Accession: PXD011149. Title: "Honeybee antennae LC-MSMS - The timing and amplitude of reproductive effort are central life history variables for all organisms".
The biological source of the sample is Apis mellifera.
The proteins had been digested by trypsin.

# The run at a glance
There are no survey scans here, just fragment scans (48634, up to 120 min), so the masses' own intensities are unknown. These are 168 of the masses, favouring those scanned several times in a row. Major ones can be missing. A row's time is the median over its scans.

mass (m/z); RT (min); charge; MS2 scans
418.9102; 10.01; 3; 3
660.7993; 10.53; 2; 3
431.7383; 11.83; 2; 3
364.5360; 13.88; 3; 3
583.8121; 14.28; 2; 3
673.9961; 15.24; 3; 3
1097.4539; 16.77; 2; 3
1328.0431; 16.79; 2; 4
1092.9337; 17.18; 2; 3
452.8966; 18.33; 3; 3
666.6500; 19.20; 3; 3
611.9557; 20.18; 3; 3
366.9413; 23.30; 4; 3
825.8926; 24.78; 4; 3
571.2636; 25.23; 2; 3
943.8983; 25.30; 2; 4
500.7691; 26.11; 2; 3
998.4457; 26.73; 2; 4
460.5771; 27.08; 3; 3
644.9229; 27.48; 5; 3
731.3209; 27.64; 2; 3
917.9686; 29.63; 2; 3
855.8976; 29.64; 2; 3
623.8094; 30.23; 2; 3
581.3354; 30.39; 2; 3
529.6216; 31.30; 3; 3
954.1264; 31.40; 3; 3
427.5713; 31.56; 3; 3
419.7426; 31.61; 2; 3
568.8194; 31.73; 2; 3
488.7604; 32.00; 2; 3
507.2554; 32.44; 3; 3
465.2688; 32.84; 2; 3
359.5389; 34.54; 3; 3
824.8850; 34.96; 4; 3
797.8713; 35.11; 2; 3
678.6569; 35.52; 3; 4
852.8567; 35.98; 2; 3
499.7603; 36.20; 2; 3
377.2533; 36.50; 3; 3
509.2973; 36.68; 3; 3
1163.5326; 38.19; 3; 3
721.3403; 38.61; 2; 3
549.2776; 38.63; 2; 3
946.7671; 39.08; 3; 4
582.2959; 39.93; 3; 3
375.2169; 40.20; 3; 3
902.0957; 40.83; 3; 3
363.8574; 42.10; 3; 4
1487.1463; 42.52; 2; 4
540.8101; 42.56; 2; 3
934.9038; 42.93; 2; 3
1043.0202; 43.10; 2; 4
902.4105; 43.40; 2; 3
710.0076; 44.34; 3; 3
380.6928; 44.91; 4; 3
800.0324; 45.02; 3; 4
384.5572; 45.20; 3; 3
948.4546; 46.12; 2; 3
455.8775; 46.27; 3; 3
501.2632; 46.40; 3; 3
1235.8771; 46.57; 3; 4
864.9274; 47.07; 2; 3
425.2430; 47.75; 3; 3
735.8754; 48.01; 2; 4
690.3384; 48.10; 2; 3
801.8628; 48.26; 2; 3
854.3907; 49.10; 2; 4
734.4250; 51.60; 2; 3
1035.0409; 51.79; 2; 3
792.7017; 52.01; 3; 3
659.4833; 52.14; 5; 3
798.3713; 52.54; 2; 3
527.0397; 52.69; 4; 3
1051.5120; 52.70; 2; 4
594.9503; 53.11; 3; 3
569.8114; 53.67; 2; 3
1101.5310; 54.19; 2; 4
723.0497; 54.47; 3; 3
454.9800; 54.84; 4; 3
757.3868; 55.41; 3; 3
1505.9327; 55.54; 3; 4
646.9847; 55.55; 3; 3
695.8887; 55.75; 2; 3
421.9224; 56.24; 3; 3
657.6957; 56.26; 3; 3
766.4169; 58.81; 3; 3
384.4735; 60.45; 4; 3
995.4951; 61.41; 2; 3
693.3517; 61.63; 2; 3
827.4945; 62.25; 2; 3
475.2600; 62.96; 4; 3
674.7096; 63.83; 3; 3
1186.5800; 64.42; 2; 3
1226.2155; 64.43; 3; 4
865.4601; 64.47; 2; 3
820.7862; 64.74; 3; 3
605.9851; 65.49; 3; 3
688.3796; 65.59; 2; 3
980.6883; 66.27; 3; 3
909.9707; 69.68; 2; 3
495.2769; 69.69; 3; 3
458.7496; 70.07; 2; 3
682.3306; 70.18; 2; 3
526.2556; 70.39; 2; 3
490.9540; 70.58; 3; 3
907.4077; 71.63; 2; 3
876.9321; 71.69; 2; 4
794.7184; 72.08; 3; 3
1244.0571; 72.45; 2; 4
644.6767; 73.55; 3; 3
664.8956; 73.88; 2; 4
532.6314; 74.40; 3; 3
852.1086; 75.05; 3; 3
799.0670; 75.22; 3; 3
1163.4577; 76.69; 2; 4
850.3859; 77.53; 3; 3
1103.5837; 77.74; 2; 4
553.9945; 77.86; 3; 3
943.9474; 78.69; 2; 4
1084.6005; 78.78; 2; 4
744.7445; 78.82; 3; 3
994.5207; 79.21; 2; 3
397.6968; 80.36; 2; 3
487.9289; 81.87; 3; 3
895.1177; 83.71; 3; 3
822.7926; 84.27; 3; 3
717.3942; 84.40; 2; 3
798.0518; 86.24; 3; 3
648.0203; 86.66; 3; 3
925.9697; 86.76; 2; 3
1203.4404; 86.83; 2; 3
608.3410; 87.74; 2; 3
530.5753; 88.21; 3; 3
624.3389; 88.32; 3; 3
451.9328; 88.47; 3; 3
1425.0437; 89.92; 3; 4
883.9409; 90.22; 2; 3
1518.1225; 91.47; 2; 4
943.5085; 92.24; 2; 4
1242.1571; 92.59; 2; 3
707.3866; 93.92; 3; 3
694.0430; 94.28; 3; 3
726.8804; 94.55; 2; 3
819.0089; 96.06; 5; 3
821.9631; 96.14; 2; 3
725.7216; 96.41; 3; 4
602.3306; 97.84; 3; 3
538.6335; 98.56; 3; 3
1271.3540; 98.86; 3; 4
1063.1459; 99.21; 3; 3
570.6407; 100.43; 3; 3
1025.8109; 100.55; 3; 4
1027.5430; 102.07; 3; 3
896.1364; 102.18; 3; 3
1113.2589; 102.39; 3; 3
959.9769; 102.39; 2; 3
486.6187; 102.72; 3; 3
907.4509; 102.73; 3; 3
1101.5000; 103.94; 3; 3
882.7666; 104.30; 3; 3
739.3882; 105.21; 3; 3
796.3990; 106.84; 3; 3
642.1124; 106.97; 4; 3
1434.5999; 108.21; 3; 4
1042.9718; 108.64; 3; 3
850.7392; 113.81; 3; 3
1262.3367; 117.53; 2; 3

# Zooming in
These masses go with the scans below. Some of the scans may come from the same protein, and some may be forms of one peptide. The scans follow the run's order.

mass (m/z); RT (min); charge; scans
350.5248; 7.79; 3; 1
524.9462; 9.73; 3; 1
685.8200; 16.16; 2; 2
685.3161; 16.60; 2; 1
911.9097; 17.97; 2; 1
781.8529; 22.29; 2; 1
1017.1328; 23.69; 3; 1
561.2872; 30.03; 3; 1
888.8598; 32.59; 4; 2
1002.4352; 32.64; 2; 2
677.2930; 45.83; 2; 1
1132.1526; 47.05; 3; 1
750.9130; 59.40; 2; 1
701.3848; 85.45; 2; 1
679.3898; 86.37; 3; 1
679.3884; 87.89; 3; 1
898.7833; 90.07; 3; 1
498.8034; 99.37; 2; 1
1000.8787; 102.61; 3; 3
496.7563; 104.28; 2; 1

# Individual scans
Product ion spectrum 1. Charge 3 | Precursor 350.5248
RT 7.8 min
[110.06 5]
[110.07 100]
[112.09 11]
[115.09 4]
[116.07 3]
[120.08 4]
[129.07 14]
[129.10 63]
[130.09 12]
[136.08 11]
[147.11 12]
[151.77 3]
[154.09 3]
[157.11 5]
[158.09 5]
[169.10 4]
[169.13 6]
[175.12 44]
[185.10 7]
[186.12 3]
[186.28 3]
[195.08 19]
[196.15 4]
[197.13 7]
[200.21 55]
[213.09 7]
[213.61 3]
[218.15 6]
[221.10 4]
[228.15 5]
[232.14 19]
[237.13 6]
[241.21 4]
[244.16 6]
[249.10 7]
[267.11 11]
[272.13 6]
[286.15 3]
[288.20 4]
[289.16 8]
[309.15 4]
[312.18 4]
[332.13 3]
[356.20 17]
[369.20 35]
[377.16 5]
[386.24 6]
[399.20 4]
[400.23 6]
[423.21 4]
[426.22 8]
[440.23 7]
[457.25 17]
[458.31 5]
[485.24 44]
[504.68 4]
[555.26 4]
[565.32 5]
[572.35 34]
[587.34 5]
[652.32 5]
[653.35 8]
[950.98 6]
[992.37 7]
Peptide: RAQEPVHGR, 99%
Peak labels:
mz,ion
110.07,imm(H)
175.12,y1
485.24,b4
369.20,y3
232.14,y2
457.25,a4
356.20,b3
112.09,imm(R-NH3)
185.10,y3^2
565.32,y5
158.09,y1-NH3
228.15,b2
157.11,y1-H2O

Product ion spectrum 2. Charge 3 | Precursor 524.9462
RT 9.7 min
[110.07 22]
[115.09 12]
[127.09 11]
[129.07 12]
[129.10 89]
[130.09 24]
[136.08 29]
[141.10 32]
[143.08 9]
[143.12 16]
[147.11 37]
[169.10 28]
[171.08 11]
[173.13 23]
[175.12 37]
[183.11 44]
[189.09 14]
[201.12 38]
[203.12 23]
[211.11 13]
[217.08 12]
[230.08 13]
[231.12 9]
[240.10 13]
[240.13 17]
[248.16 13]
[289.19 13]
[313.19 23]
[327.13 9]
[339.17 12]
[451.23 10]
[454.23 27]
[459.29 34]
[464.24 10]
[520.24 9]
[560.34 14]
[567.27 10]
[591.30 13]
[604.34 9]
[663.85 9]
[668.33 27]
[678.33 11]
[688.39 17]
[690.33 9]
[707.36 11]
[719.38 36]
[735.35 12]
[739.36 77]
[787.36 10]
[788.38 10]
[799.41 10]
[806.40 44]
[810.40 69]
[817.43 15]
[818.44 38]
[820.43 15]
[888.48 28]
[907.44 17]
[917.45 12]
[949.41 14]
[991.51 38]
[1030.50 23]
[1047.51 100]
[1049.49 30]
Peptide: EVQQSLAEQTPSKK, 90%
Peak labels:
mz,ion
129.10,y1-H2O
739.36,b7-NH3
201.12,a2
147.11,y1
459.29,y4
888.48,y8
668.33,b6-NH3
130.09,y1-NH3
313.19,internal PSK
688.39,y6
817.43,y7
560.34,y5
211.11,b2-H2O
339.17,b3-H2O
663.85,y12-H2O^2

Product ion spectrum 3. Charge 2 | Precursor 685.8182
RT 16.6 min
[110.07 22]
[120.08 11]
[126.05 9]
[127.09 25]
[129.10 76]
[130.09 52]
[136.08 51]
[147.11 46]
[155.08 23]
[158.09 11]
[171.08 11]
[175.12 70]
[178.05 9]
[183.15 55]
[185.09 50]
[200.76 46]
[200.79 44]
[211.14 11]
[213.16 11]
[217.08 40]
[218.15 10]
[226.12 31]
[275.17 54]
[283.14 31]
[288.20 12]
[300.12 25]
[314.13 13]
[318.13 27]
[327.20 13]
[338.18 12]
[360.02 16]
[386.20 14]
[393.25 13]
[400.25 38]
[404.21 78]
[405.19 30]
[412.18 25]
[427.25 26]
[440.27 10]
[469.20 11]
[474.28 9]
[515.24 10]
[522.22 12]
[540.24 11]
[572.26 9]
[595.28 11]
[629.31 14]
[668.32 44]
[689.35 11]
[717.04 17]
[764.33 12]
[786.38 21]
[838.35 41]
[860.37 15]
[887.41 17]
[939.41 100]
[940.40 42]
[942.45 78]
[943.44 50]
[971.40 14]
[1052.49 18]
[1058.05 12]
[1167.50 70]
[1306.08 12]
Peptide: TTDLTNEQEYR selected as M+1, 99%
Peak labels:
mz,ion
939.41,y7
1167.50,y9
175.12,y1
136.08,imm(Y)
185.09,b2-H2O
838.35,y6
318.13,b3
300.12,b3-H2O
1052.49,y8
338.18,y2
158.09,y1-NH3
595.28,y4

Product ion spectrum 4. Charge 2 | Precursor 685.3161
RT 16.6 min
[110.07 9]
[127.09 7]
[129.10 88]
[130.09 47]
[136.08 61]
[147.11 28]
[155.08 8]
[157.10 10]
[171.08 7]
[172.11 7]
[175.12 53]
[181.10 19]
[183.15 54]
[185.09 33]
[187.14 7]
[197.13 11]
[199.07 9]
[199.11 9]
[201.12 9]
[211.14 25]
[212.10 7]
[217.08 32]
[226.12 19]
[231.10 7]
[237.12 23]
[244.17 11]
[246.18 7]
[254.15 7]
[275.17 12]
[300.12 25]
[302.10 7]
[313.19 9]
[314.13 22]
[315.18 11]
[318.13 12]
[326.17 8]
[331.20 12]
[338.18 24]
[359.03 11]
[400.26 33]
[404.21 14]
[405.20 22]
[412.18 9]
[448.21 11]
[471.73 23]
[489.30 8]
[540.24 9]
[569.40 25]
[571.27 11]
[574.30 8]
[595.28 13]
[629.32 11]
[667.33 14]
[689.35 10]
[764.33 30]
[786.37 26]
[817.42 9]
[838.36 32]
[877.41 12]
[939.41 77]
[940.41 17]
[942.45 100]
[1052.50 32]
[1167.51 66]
Peptide: TTDLTNEQEYR, 99%
Peak labels:
mz,ion
939.41,y7
1167.51,y9
136.08,imm(Y)
175.12,y1
185.09,b2-H2O
1052.50,y8
838.36,y6
300.12,b3-H2O
338.18,y2
595.28,y4
318.13,b3

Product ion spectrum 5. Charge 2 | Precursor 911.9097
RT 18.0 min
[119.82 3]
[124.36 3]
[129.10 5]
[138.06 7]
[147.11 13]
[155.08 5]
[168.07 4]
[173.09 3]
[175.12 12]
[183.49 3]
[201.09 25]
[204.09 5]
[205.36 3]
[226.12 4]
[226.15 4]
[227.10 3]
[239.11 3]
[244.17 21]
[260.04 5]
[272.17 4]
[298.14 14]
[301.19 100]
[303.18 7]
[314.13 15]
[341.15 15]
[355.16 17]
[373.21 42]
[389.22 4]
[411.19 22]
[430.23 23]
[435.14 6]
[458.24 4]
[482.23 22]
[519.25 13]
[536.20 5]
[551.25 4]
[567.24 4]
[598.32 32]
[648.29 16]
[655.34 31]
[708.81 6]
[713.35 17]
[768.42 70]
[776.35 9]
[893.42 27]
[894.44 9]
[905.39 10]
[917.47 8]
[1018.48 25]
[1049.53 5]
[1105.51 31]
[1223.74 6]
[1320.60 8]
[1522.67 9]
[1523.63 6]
Peptide: AEVSDSQSLEQESEQR selected as M+1, 99%
Peak labels:
mz,ion
1105.51,y9
201.09,b2
1018.48,y8
648.29,y5
519.25,y4
175.12,y1
905.39,y7
1522.67,y13
776.35,y6
1320.60,y11
303.18,y2
173.09,a2

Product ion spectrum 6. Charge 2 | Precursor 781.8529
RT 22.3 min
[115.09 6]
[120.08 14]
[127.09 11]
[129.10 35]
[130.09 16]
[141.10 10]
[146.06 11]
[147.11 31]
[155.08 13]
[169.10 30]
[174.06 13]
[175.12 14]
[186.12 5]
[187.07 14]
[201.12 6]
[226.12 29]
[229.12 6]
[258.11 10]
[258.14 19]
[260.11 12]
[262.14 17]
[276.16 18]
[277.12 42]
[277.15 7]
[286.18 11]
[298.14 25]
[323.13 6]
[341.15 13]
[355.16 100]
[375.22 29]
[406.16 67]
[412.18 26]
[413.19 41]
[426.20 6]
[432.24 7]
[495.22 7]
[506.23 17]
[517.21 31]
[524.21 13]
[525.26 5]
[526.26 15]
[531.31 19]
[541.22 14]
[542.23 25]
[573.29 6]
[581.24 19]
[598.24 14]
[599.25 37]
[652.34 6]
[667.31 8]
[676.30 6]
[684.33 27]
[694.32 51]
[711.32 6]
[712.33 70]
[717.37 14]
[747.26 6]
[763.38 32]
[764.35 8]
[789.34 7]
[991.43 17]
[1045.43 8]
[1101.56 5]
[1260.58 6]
Peptide: (+42.01)-MEDGENKADVGLDK, 90%
Peak labels:
mz,ion
129.10,y1-H2O
147.11,y1
375.22,y3
531.31,y5
262.14,y2
130.09,y1-NH3
717.37,y7
174.06,b1
146.06,a1
432.24,y4
573.29,y11^2

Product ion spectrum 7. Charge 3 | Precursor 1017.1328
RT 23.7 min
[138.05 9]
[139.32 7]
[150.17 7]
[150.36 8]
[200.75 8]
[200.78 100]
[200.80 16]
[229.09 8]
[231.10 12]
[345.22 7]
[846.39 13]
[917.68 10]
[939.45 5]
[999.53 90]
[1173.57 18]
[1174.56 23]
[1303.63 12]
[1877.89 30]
Peptide: no reliable match

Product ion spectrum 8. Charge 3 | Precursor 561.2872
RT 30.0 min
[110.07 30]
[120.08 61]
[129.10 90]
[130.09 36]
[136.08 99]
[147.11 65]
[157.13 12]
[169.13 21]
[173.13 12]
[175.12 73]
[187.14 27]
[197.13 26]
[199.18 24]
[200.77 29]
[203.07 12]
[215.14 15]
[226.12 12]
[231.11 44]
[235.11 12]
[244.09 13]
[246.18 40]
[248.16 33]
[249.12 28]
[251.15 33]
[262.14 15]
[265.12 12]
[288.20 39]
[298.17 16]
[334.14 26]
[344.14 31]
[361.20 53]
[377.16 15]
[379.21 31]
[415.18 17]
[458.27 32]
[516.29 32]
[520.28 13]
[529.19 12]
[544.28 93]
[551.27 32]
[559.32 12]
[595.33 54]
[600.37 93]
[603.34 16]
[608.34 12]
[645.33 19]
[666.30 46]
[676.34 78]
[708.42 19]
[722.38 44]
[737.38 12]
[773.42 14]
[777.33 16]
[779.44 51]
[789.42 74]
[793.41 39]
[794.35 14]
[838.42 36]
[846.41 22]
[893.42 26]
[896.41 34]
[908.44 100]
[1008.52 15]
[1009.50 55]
Peptide: HLQPEALVQDTSDTK, 99%
Peak labels:
mz,ion
129.10,y1-H2O
676.34,b6
789.42,b7
147.11,y1
361.20,b3-H2O
666.30,y6
130.09,y1-NH3
248.16,y2
251.15,b2
551.27,y5
379.21,b3
110.07,imm(H)
893.42,y8
777.33,y7-NH3
794.35,y7

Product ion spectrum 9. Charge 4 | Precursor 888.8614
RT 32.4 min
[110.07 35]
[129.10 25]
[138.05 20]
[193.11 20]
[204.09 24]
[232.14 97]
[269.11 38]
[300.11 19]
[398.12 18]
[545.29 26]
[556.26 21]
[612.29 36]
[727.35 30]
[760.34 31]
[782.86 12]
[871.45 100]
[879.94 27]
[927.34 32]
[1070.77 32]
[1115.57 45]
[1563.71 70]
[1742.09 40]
Peptide: unassigned

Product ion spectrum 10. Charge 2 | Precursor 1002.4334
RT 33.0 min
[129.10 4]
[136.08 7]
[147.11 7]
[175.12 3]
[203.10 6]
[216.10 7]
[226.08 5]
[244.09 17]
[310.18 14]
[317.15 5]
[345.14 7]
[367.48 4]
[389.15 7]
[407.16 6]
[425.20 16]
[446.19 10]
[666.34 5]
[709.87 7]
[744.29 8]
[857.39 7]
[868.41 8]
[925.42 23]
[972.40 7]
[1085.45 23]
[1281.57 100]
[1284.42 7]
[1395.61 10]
Peptide: TTNEYNPVC(+57.02)GSDQIDYK, 99%
Peak labels:
mz,ion
1281.57,y11
925.42,y8
1085.45,y9
244.09,internal NE
425.20,y3
310.18,y2
446.19,b4
1395.61,y12
868.41,y7
389.15,internal NEY-H2O
216.10,internal TN
345.14,internal TNE
147.11,y1
136.08,imm(Y)
203.10,b2
407.16,internal NEY
666.34,y5
226.08,internal NE-H2O
317.15,b3
129.10,y1-H2O

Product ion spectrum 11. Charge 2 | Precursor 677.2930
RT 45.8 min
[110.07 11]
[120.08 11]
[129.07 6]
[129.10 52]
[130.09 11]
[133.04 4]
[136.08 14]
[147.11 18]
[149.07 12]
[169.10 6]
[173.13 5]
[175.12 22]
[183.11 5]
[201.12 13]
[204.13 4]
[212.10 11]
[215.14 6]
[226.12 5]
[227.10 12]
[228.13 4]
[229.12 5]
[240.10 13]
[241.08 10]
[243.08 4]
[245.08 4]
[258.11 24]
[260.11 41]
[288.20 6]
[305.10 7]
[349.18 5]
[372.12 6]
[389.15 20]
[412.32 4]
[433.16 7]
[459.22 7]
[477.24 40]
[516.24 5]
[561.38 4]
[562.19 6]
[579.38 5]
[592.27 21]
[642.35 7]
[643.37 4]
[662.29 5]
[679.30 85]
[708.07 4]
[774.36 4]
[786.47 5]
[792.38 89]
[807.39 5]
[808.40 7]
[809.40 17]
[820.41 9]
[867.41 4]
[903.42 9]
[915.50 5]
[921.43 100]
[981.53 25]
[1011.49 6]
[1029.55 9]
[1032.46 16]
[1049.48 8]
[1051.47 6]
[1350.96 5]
Peptide: (+42.01)-MMQEISDQSSR, 99%
Peak labels:
mz,ion
921.43,y8
792.38,y7
679.30,y6
260.11,internal MQ
477.24,y4
258.11,internal QE
175.12,y1
592.27,y5
389.15,internal MQE
1032.46,y9-NH3
201.12,internal IS
240.10,internal QE-H2O
903.42,y8-H2O
1049.48,y9
305.10,b2
433.16,b3
516.24,y9-H2O^2
349.18,y3
173.13,internal IS-CO
183.11,internal IS-H2O

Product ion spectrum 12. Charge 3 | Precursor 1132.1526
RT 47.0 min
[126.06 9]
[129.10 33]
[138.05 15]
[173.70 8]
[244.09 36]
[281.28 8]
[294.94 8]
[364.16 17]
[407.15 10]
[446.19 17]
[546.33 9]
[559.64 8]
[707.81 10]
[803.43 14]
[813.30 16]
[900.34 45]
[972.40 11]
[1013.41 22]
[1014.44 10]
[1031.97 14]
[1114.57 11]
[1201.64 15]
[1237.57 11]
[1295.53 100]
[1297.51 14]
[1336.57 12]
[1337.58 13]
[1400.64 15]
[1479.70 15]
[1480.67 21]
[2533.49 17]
Peptide: TTNEYNPVC(+57.02)GSDQIDYKNPGQLSC(+57.02)ASMC(+57.02)GK, 60% / another sequence or form, 40%
Peak labels:
mz,ion
1295.53,y12
900.34,y8
244.09,internal NE
129.10,y1-H2O
1013.41,y9
364.16,y3
446.19,b4
813.30,y7
1336.57,y24^2
407.15,y7^2

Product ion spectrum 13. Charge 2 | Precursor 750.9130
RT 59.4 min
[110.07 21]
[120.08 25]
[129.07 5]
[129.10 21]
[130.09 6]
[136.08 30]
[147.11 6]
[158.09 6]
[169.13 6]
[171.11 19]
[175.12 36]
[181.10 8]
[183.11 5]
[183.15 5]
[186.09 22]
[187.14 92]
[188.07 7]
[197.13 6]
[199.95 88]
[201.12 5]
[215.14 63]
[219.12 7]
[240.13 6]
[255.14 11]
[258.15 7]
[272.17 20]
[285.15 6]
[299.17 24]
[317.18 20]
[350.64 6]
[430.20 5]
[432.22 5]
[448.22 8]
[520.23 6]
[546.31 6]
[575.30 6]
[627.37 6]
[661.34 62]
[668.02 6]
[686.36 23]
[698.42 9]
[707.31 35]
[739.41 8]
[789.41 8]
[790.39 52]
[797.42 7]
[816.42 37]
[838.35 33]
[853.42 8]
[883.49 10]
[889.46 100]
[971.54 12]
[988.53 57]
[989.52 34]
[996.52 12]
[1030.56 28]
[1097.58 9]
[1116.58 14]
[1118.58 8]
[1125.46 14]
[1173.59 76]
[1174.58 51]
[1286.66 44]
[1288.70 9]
Peptide: TIIGQVVEGNAFPR, 99%
Peak labels:
mz,ion
889.46,y8
187.14,a2
1173.59,y11
215.14,b2
661.34,y6
988.53,y9
790.39,y7
175.12,y1
120.08,imm(F)
299.17,internal IGQ
186.09,internal GQ
272.17,y2
171.11,internal IG
1116.58,y10
255.14,y2-NH3
219.12,internal AF
197.13,b2-H2O
158.09,y1-NH3

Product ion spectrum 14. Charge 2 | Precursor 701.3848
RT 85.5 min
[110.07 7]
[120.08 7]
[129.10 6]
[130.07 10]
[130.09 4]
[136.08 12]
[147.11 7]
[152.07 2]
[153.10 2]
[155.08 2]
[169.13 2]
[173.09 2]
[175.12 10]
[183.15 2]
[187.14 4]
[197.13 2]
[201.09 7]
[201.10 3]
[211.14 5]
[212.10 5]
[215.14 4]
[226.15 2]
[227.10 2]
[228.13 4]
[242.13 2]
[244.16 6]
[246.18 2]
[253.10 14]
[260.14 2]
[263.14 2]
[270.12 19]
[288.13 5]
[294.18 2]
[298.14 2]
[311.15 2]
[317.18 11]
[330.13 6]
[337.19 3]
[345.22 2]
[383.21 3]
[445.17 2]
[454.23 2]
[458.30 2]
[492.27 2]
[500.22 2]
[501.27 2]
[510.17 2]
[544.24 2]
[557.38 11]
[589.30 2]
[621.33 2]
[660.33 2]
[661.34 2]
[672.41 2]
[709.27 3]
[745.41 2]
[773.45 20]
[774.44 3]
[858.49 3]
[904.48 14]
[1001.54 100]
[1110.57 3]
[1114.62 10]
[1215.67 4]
Peptide: WTLPMTDVLAVR, 99%
Peak labels:
mz,ion
1001.54,y9
773.45,y7
270.12,b2-H2O
904.48,y8
557.38,y5
175.12,y1
1114.62,y10
288.13,b2
211.14,internal LP
187.14,internal TL-CO
215.14,internal TL
1215.67,y11
1110.57,b10-H2O
383.21,b3-H2O
197.13,internal TL-H2O
260.14,a2
501.27,y9^2
445.17,internal PMTD
544.24,internal PMTDV
458.30,y4
672.41,y6
345.22,y3
183.15,internal LP-CO
492.27,y9-H2O^2

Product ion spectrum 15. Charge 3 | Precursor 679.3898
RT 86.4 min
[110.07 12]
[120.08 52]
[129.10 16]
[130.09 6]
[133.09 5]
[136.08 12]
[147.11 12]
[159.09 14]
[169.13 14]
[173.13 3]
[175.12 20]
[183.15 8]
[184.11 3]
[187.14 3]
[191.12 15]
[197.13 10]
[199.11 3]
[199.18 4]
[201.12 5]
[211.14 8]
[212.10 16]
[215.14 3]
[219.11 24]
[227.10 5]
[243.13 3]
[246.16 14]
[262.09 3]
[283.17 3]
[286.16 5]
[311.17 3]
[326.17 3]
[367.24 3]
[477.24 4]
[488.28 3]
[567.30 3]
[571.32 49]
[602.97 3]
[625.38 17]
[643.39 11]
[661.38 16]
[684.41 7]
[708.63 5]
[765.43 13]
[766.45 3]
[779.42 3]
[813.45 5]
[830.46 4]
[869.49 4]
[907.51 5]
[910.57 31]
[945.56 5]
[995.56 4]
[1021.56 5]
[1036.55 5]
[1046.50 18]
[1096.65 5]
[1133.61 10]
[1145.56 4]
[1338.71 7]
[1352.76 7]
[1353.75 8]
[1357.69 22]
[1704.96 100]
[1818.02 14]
Peptide: FALPLRPVESLEIPVEAR, 90%
Peak labels:
mz,ion
1704.96,y15
120.08,imm(F)
571.32,y5
219.11,b2
175.12,y1
191.12,a2
169.13,internal PV-CO
1818.02,y16
246.16,y2
197.13,internal PV
183.15,internal LP-CO
211.14,internal LP
1352.76,b12
684.41,y6
1338.71,y12
813.45,y7
201.12,internal SL
286.16,y5^2
995.56,y9-H2O
173.13,internal SL-CO
215.14,internal LE-CO
243.13,internal LE
326.17,internal PVE
367.24,internal PLR

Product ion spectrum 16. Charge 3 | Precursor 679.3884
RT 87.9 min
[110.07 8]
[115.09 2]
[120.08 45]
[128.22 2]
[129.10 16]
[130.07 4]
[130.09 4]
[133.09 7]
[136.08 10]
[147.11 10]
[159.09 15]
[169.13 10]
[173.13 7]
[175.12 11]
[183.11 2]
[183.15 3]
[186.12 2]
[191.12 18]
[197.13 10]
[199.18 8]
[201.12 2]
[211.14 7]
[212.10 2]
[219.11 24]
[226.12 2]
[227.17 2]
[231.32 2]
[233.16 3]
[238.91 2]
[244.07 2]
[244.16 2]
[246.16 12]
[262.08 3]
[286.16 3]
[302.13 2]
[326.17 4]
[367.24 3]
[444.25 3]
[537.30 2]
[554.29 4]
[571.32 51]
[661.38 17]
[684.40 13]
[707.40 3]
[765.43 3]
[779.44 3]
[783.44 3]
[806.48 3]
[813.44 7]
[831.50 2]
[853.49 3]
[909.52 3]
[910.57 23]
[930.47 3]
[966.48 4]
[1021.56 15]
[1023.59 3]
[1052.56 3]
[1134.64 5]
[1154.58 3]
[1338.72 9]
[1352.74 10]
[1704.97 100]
Same precursor as scan 15, but 2 min later. Recurring here: that scan's y1, y2, y5, y5^2, y6, y7, y12 and y15.
Peptide: FALPLRPVESLEIPVEAR, 99%
Peak labels:
mz,ion
1704.97,y15
571.32,y5
120.08,imm(F)
219.11,b2
191.12,a2
684.40,y6
246.16,y2
175.12,y1
197.13,internal PV
169.13,internal PV-CO
1352.74,b12
1338.72,y12
211.14,internal LP
813.44,y7
173.13,internal SL-CO
554.29,y5-NH3
183.15,internal LP-CO
909.52,y16^2
1023.59,b9
286.16,y5^2
201.12,internal SL
183.11,internal SL-H2O

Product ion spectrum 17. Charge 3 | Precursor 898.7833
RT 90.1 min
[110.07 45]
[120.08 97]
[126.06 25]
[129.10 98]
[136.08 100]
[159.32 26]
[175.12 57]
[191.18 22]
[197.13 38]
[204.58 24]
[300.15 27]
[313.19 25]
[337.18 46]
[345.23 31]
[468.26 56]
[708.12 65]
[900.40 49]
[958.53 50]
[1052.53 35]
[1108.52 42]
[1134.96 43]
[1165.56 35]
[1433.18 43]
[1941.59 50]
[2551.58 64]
Peptide: no reliable match

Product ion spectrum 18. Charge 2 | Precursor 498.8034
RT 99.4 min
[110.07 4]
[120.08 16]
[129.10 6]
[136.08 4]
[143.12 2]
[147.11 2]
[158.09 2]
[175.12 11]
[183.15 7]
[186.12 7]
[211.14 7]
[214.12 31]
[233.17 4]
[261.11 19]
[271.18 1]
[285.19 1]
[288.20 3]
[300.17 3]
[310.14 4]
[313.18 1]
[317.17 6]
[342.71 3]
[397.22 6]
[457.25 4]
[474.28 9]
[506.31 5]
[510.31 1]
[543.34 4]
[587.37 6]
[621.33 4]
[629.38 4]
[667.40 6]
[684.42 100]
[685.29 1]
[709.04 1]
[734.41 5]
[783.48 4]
Peptide: VNVPKQRR, 35% / another sequence or form, 65%
Peak labels:
mz,ion
684.42,y5
214.12,b2
175.12,y1
186.12,a2
587.37,y4
667.40,y5-NH3
783.48,y6
342.71,y5^2
158.09,y1-NH3
510.31,internal PKQR
313.18,b3
285.19,a3

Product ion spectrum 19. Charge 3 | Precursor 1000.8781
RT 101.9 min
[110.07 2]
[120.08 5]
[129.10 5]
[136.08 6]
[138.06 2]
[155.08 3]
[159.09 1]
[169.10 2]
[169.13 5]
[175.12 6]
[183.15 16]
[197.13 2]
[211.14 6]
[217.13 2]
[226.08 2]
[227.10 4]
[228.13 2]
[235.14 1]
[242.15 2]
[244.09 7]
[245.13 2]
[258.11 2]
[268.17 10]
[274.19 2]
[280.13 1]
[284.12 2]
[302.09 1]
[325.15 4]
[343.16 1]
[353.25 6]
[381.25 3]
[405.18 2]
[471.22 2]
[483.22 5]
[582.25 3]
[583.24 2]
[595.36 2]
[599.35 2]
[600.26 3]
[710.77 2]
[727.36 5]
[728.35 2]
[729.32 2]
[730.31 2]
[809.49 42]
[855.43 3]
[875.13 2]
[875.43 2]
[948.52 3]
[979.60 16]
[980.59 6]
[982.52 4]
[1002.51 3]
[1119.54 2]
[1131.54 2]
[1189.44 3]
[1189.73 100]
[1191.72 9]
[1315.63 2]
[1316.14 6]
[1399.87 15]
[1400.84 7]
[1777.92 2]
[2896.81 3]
Peptide: ENVQEFKPFPEGAQPIPIGLPLPVEVR, 99%
Peak labels:
mz,ion
1189.73,y11
809.49,y7
979.60,y9
183.15,internal PI-CO
1399.87,y13
268.17,internal PIG
244.09,b2
211.14,internal PI
175.12,y1
483.22,internal PEGAQ
169.13,internal PV-CO
120.08,imm(F)
325.15,b3-H2O
227.10,internal PE
600.26,b5
381.25,internal IPIG
1002.51,b18-H2O^2
582.25,b5-H2O
595.36,y11^2
274.19,y2
599.35,y5
284.12,internal PEG
728.35,b13-H2O^2
258.11,internal QE
1119.54,b9
875.43,b7
228.13,internal VQ
217.13,internal PF-CO
245.13,internal PF
729.32,b6-H2O
730.31,b6-NH3
471.22,b4
226.08,b2-H2O
197.13,internal PV
583.24,b5-NH3
405.18,internal QEF
343.16,b3

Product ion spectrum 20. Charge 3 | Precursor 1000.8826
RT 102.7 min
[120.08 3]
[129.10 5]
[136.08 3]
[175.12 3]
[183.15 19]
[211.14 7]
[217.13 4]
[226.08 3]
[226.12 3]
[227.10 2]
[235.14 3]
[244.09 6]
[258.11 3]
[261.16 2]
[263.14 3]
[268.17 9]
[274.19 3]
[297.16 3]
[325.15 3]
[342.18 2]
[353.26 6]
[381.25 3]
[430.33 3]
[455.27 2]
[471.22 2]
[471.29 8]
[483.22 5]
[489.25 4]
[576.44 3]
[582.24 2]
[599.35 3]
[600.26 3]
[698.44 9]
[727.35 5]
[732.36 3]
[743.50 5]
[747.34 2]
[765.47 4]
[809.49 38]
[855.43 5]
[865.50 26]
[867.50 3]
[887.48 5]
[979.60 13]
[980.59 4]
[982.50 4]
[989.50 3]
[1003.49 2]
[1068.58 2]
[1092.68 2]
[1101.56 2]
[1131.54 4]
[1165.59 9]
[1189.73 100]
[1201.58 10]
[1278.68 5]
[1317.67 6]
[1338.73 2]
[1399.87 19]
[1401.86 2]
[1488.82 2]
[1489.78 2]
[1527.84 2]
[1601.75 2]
The same precursor as scan 19. The peaks in common include scan 19's b5, y1, y2, y5, y7, y9, y11 and y13.
Peptide: ENVQEFKPFPEGAQPIPIGLPLPVEVR, 90%
Peak labels:
mz,ion
1189.73,y11
809.49,y7
1399.87,y13
183.15,internal PI-CO
979.60,y9
268.17,internal PIG
211.14,internal PI
244.09,b2
483.22,internal PEGAQ
274.19,y2
297.16,internal AQP
599.35,y5
381.25,internal IPIG
120.08,imm(F)
325.15,b3-H2O
175.12,y1
226.08,b2-H2O
600.26,b5
226.12,internal QP
258.11,internal QE
342.18,internal NVQ
1601.75,b14
471.22,b4
227.10,internal PE
1092.68,y10

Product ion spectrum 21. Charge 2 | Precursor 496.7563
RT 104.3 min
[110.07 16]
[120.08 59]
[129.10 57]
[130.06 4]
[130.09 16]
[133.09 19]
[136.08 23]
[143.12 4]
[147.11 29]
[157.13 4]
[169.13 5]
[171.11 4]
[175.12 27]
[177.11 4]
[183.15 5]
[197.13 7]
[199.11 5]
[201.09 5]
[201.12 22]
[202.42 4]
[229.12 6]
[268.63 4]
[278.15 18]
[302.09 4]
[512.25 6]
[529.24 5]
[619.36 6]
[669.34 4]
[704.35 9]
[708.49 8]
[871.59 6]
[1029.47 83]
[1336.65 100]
Peptide: unknown

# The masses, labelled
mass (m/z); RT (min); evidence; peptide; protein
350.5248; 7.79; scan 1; RAQEPVHGR; Ceramide kinase isoform X1 (A0A7M7R2C6)
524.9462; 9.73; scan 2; EVQQSLAEQTPSKK; Transcription factor SPT20 homolog (A0A7M7R412)
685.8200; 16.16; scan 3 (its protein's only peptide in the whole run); TTDLTNEQEYR selected as M+1; Histone acetyltransferase type B catalytic subunit (A0A7M7RAQ8) (rests on one peptide)
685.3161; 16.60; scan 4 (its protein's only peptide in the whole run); TTDLTNEQEYR; Histone acetyltransferase type B catalytic subunit (A0A7M7RAQ8) (rests on one peptide)
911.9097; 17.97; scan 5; AEVSDSQSLEQESEQR selected as M+1; Transcription factor SPT20 homolog (A0A7M7R412)
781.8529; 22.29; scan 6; (+42.01)-MEDGENKADVGLDK; Prefoldin subunit 3 (A0A7M7RB62)
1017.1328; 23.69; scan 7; unknown; -
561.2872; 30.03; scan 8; HLQPEALVQDTSDTK; Transcription factor SPT20 homolog (A0A7M7R412)
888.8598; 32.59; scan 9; unknown; -
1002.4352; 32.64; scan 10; TTNEYNPVC(+57.02)GSDQIDYK; Uncharacterized protein LOC552461 (A0A7M7RD87)
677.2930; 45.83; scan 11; (+42.01)-MMQEISDQSSR; Ceramide kinase isoform X1 (A0A7M7R2C6)
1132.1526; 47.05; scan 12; TTNEYNPVC(+57.02)GSDQIDYKNPGQLSC(+57.02)ASMC(+57.02)GK (uncertain); Uncharacterized protein LOC552461 (A0A7M7RD87), if the peptide is right
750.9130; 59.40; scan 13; TIIGQVVEGNAFPR; Transcription factor SPT20 homolog (A0A7M7R412)
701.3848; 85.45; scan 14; WTLPMTDVLAVR; Ceramide kinase isoform X1 (A0A7M7R2C6)
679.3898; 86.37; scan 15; FALPLRPVESLEIPVEAR; Transcription factor SPT20 homolog (A0A7M7R412)
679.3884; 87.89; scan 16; FALPLRPVESLEIPVEAR; Transcription factor SPT20 homolog (A0A7M7R412)
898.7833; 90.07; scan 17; unknown; -
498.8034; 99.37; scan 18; VNVPKQRR (only a guess); 60S ribosomal protein L44 (A0A7M7TF82), if the peptide is right
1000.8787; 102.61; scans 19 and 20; ENVQEFKPFPEGAQPIPIGLPLPVEVR; Transcription factor SPT20 homolog (A0A7M7R412)
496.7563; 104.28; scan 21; unknown; -

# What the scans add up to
- Scans 1, 11 and 14: 3 peptides of Ceramide kinase isoform X1 (LOC408315, A0A7M7R2C6). These scans cover residues 1-11, 46-57 and 503-511 of its 515 residues.
- Scans 2, 5, 8, 13, 15, 16, 19 and 20: 6 peptides of Transcription factor SPT20 homolog (LOC409852, A0A7M7R412). These scans cover residues 117-145, 535-561 and 605-652 of its 729 residues.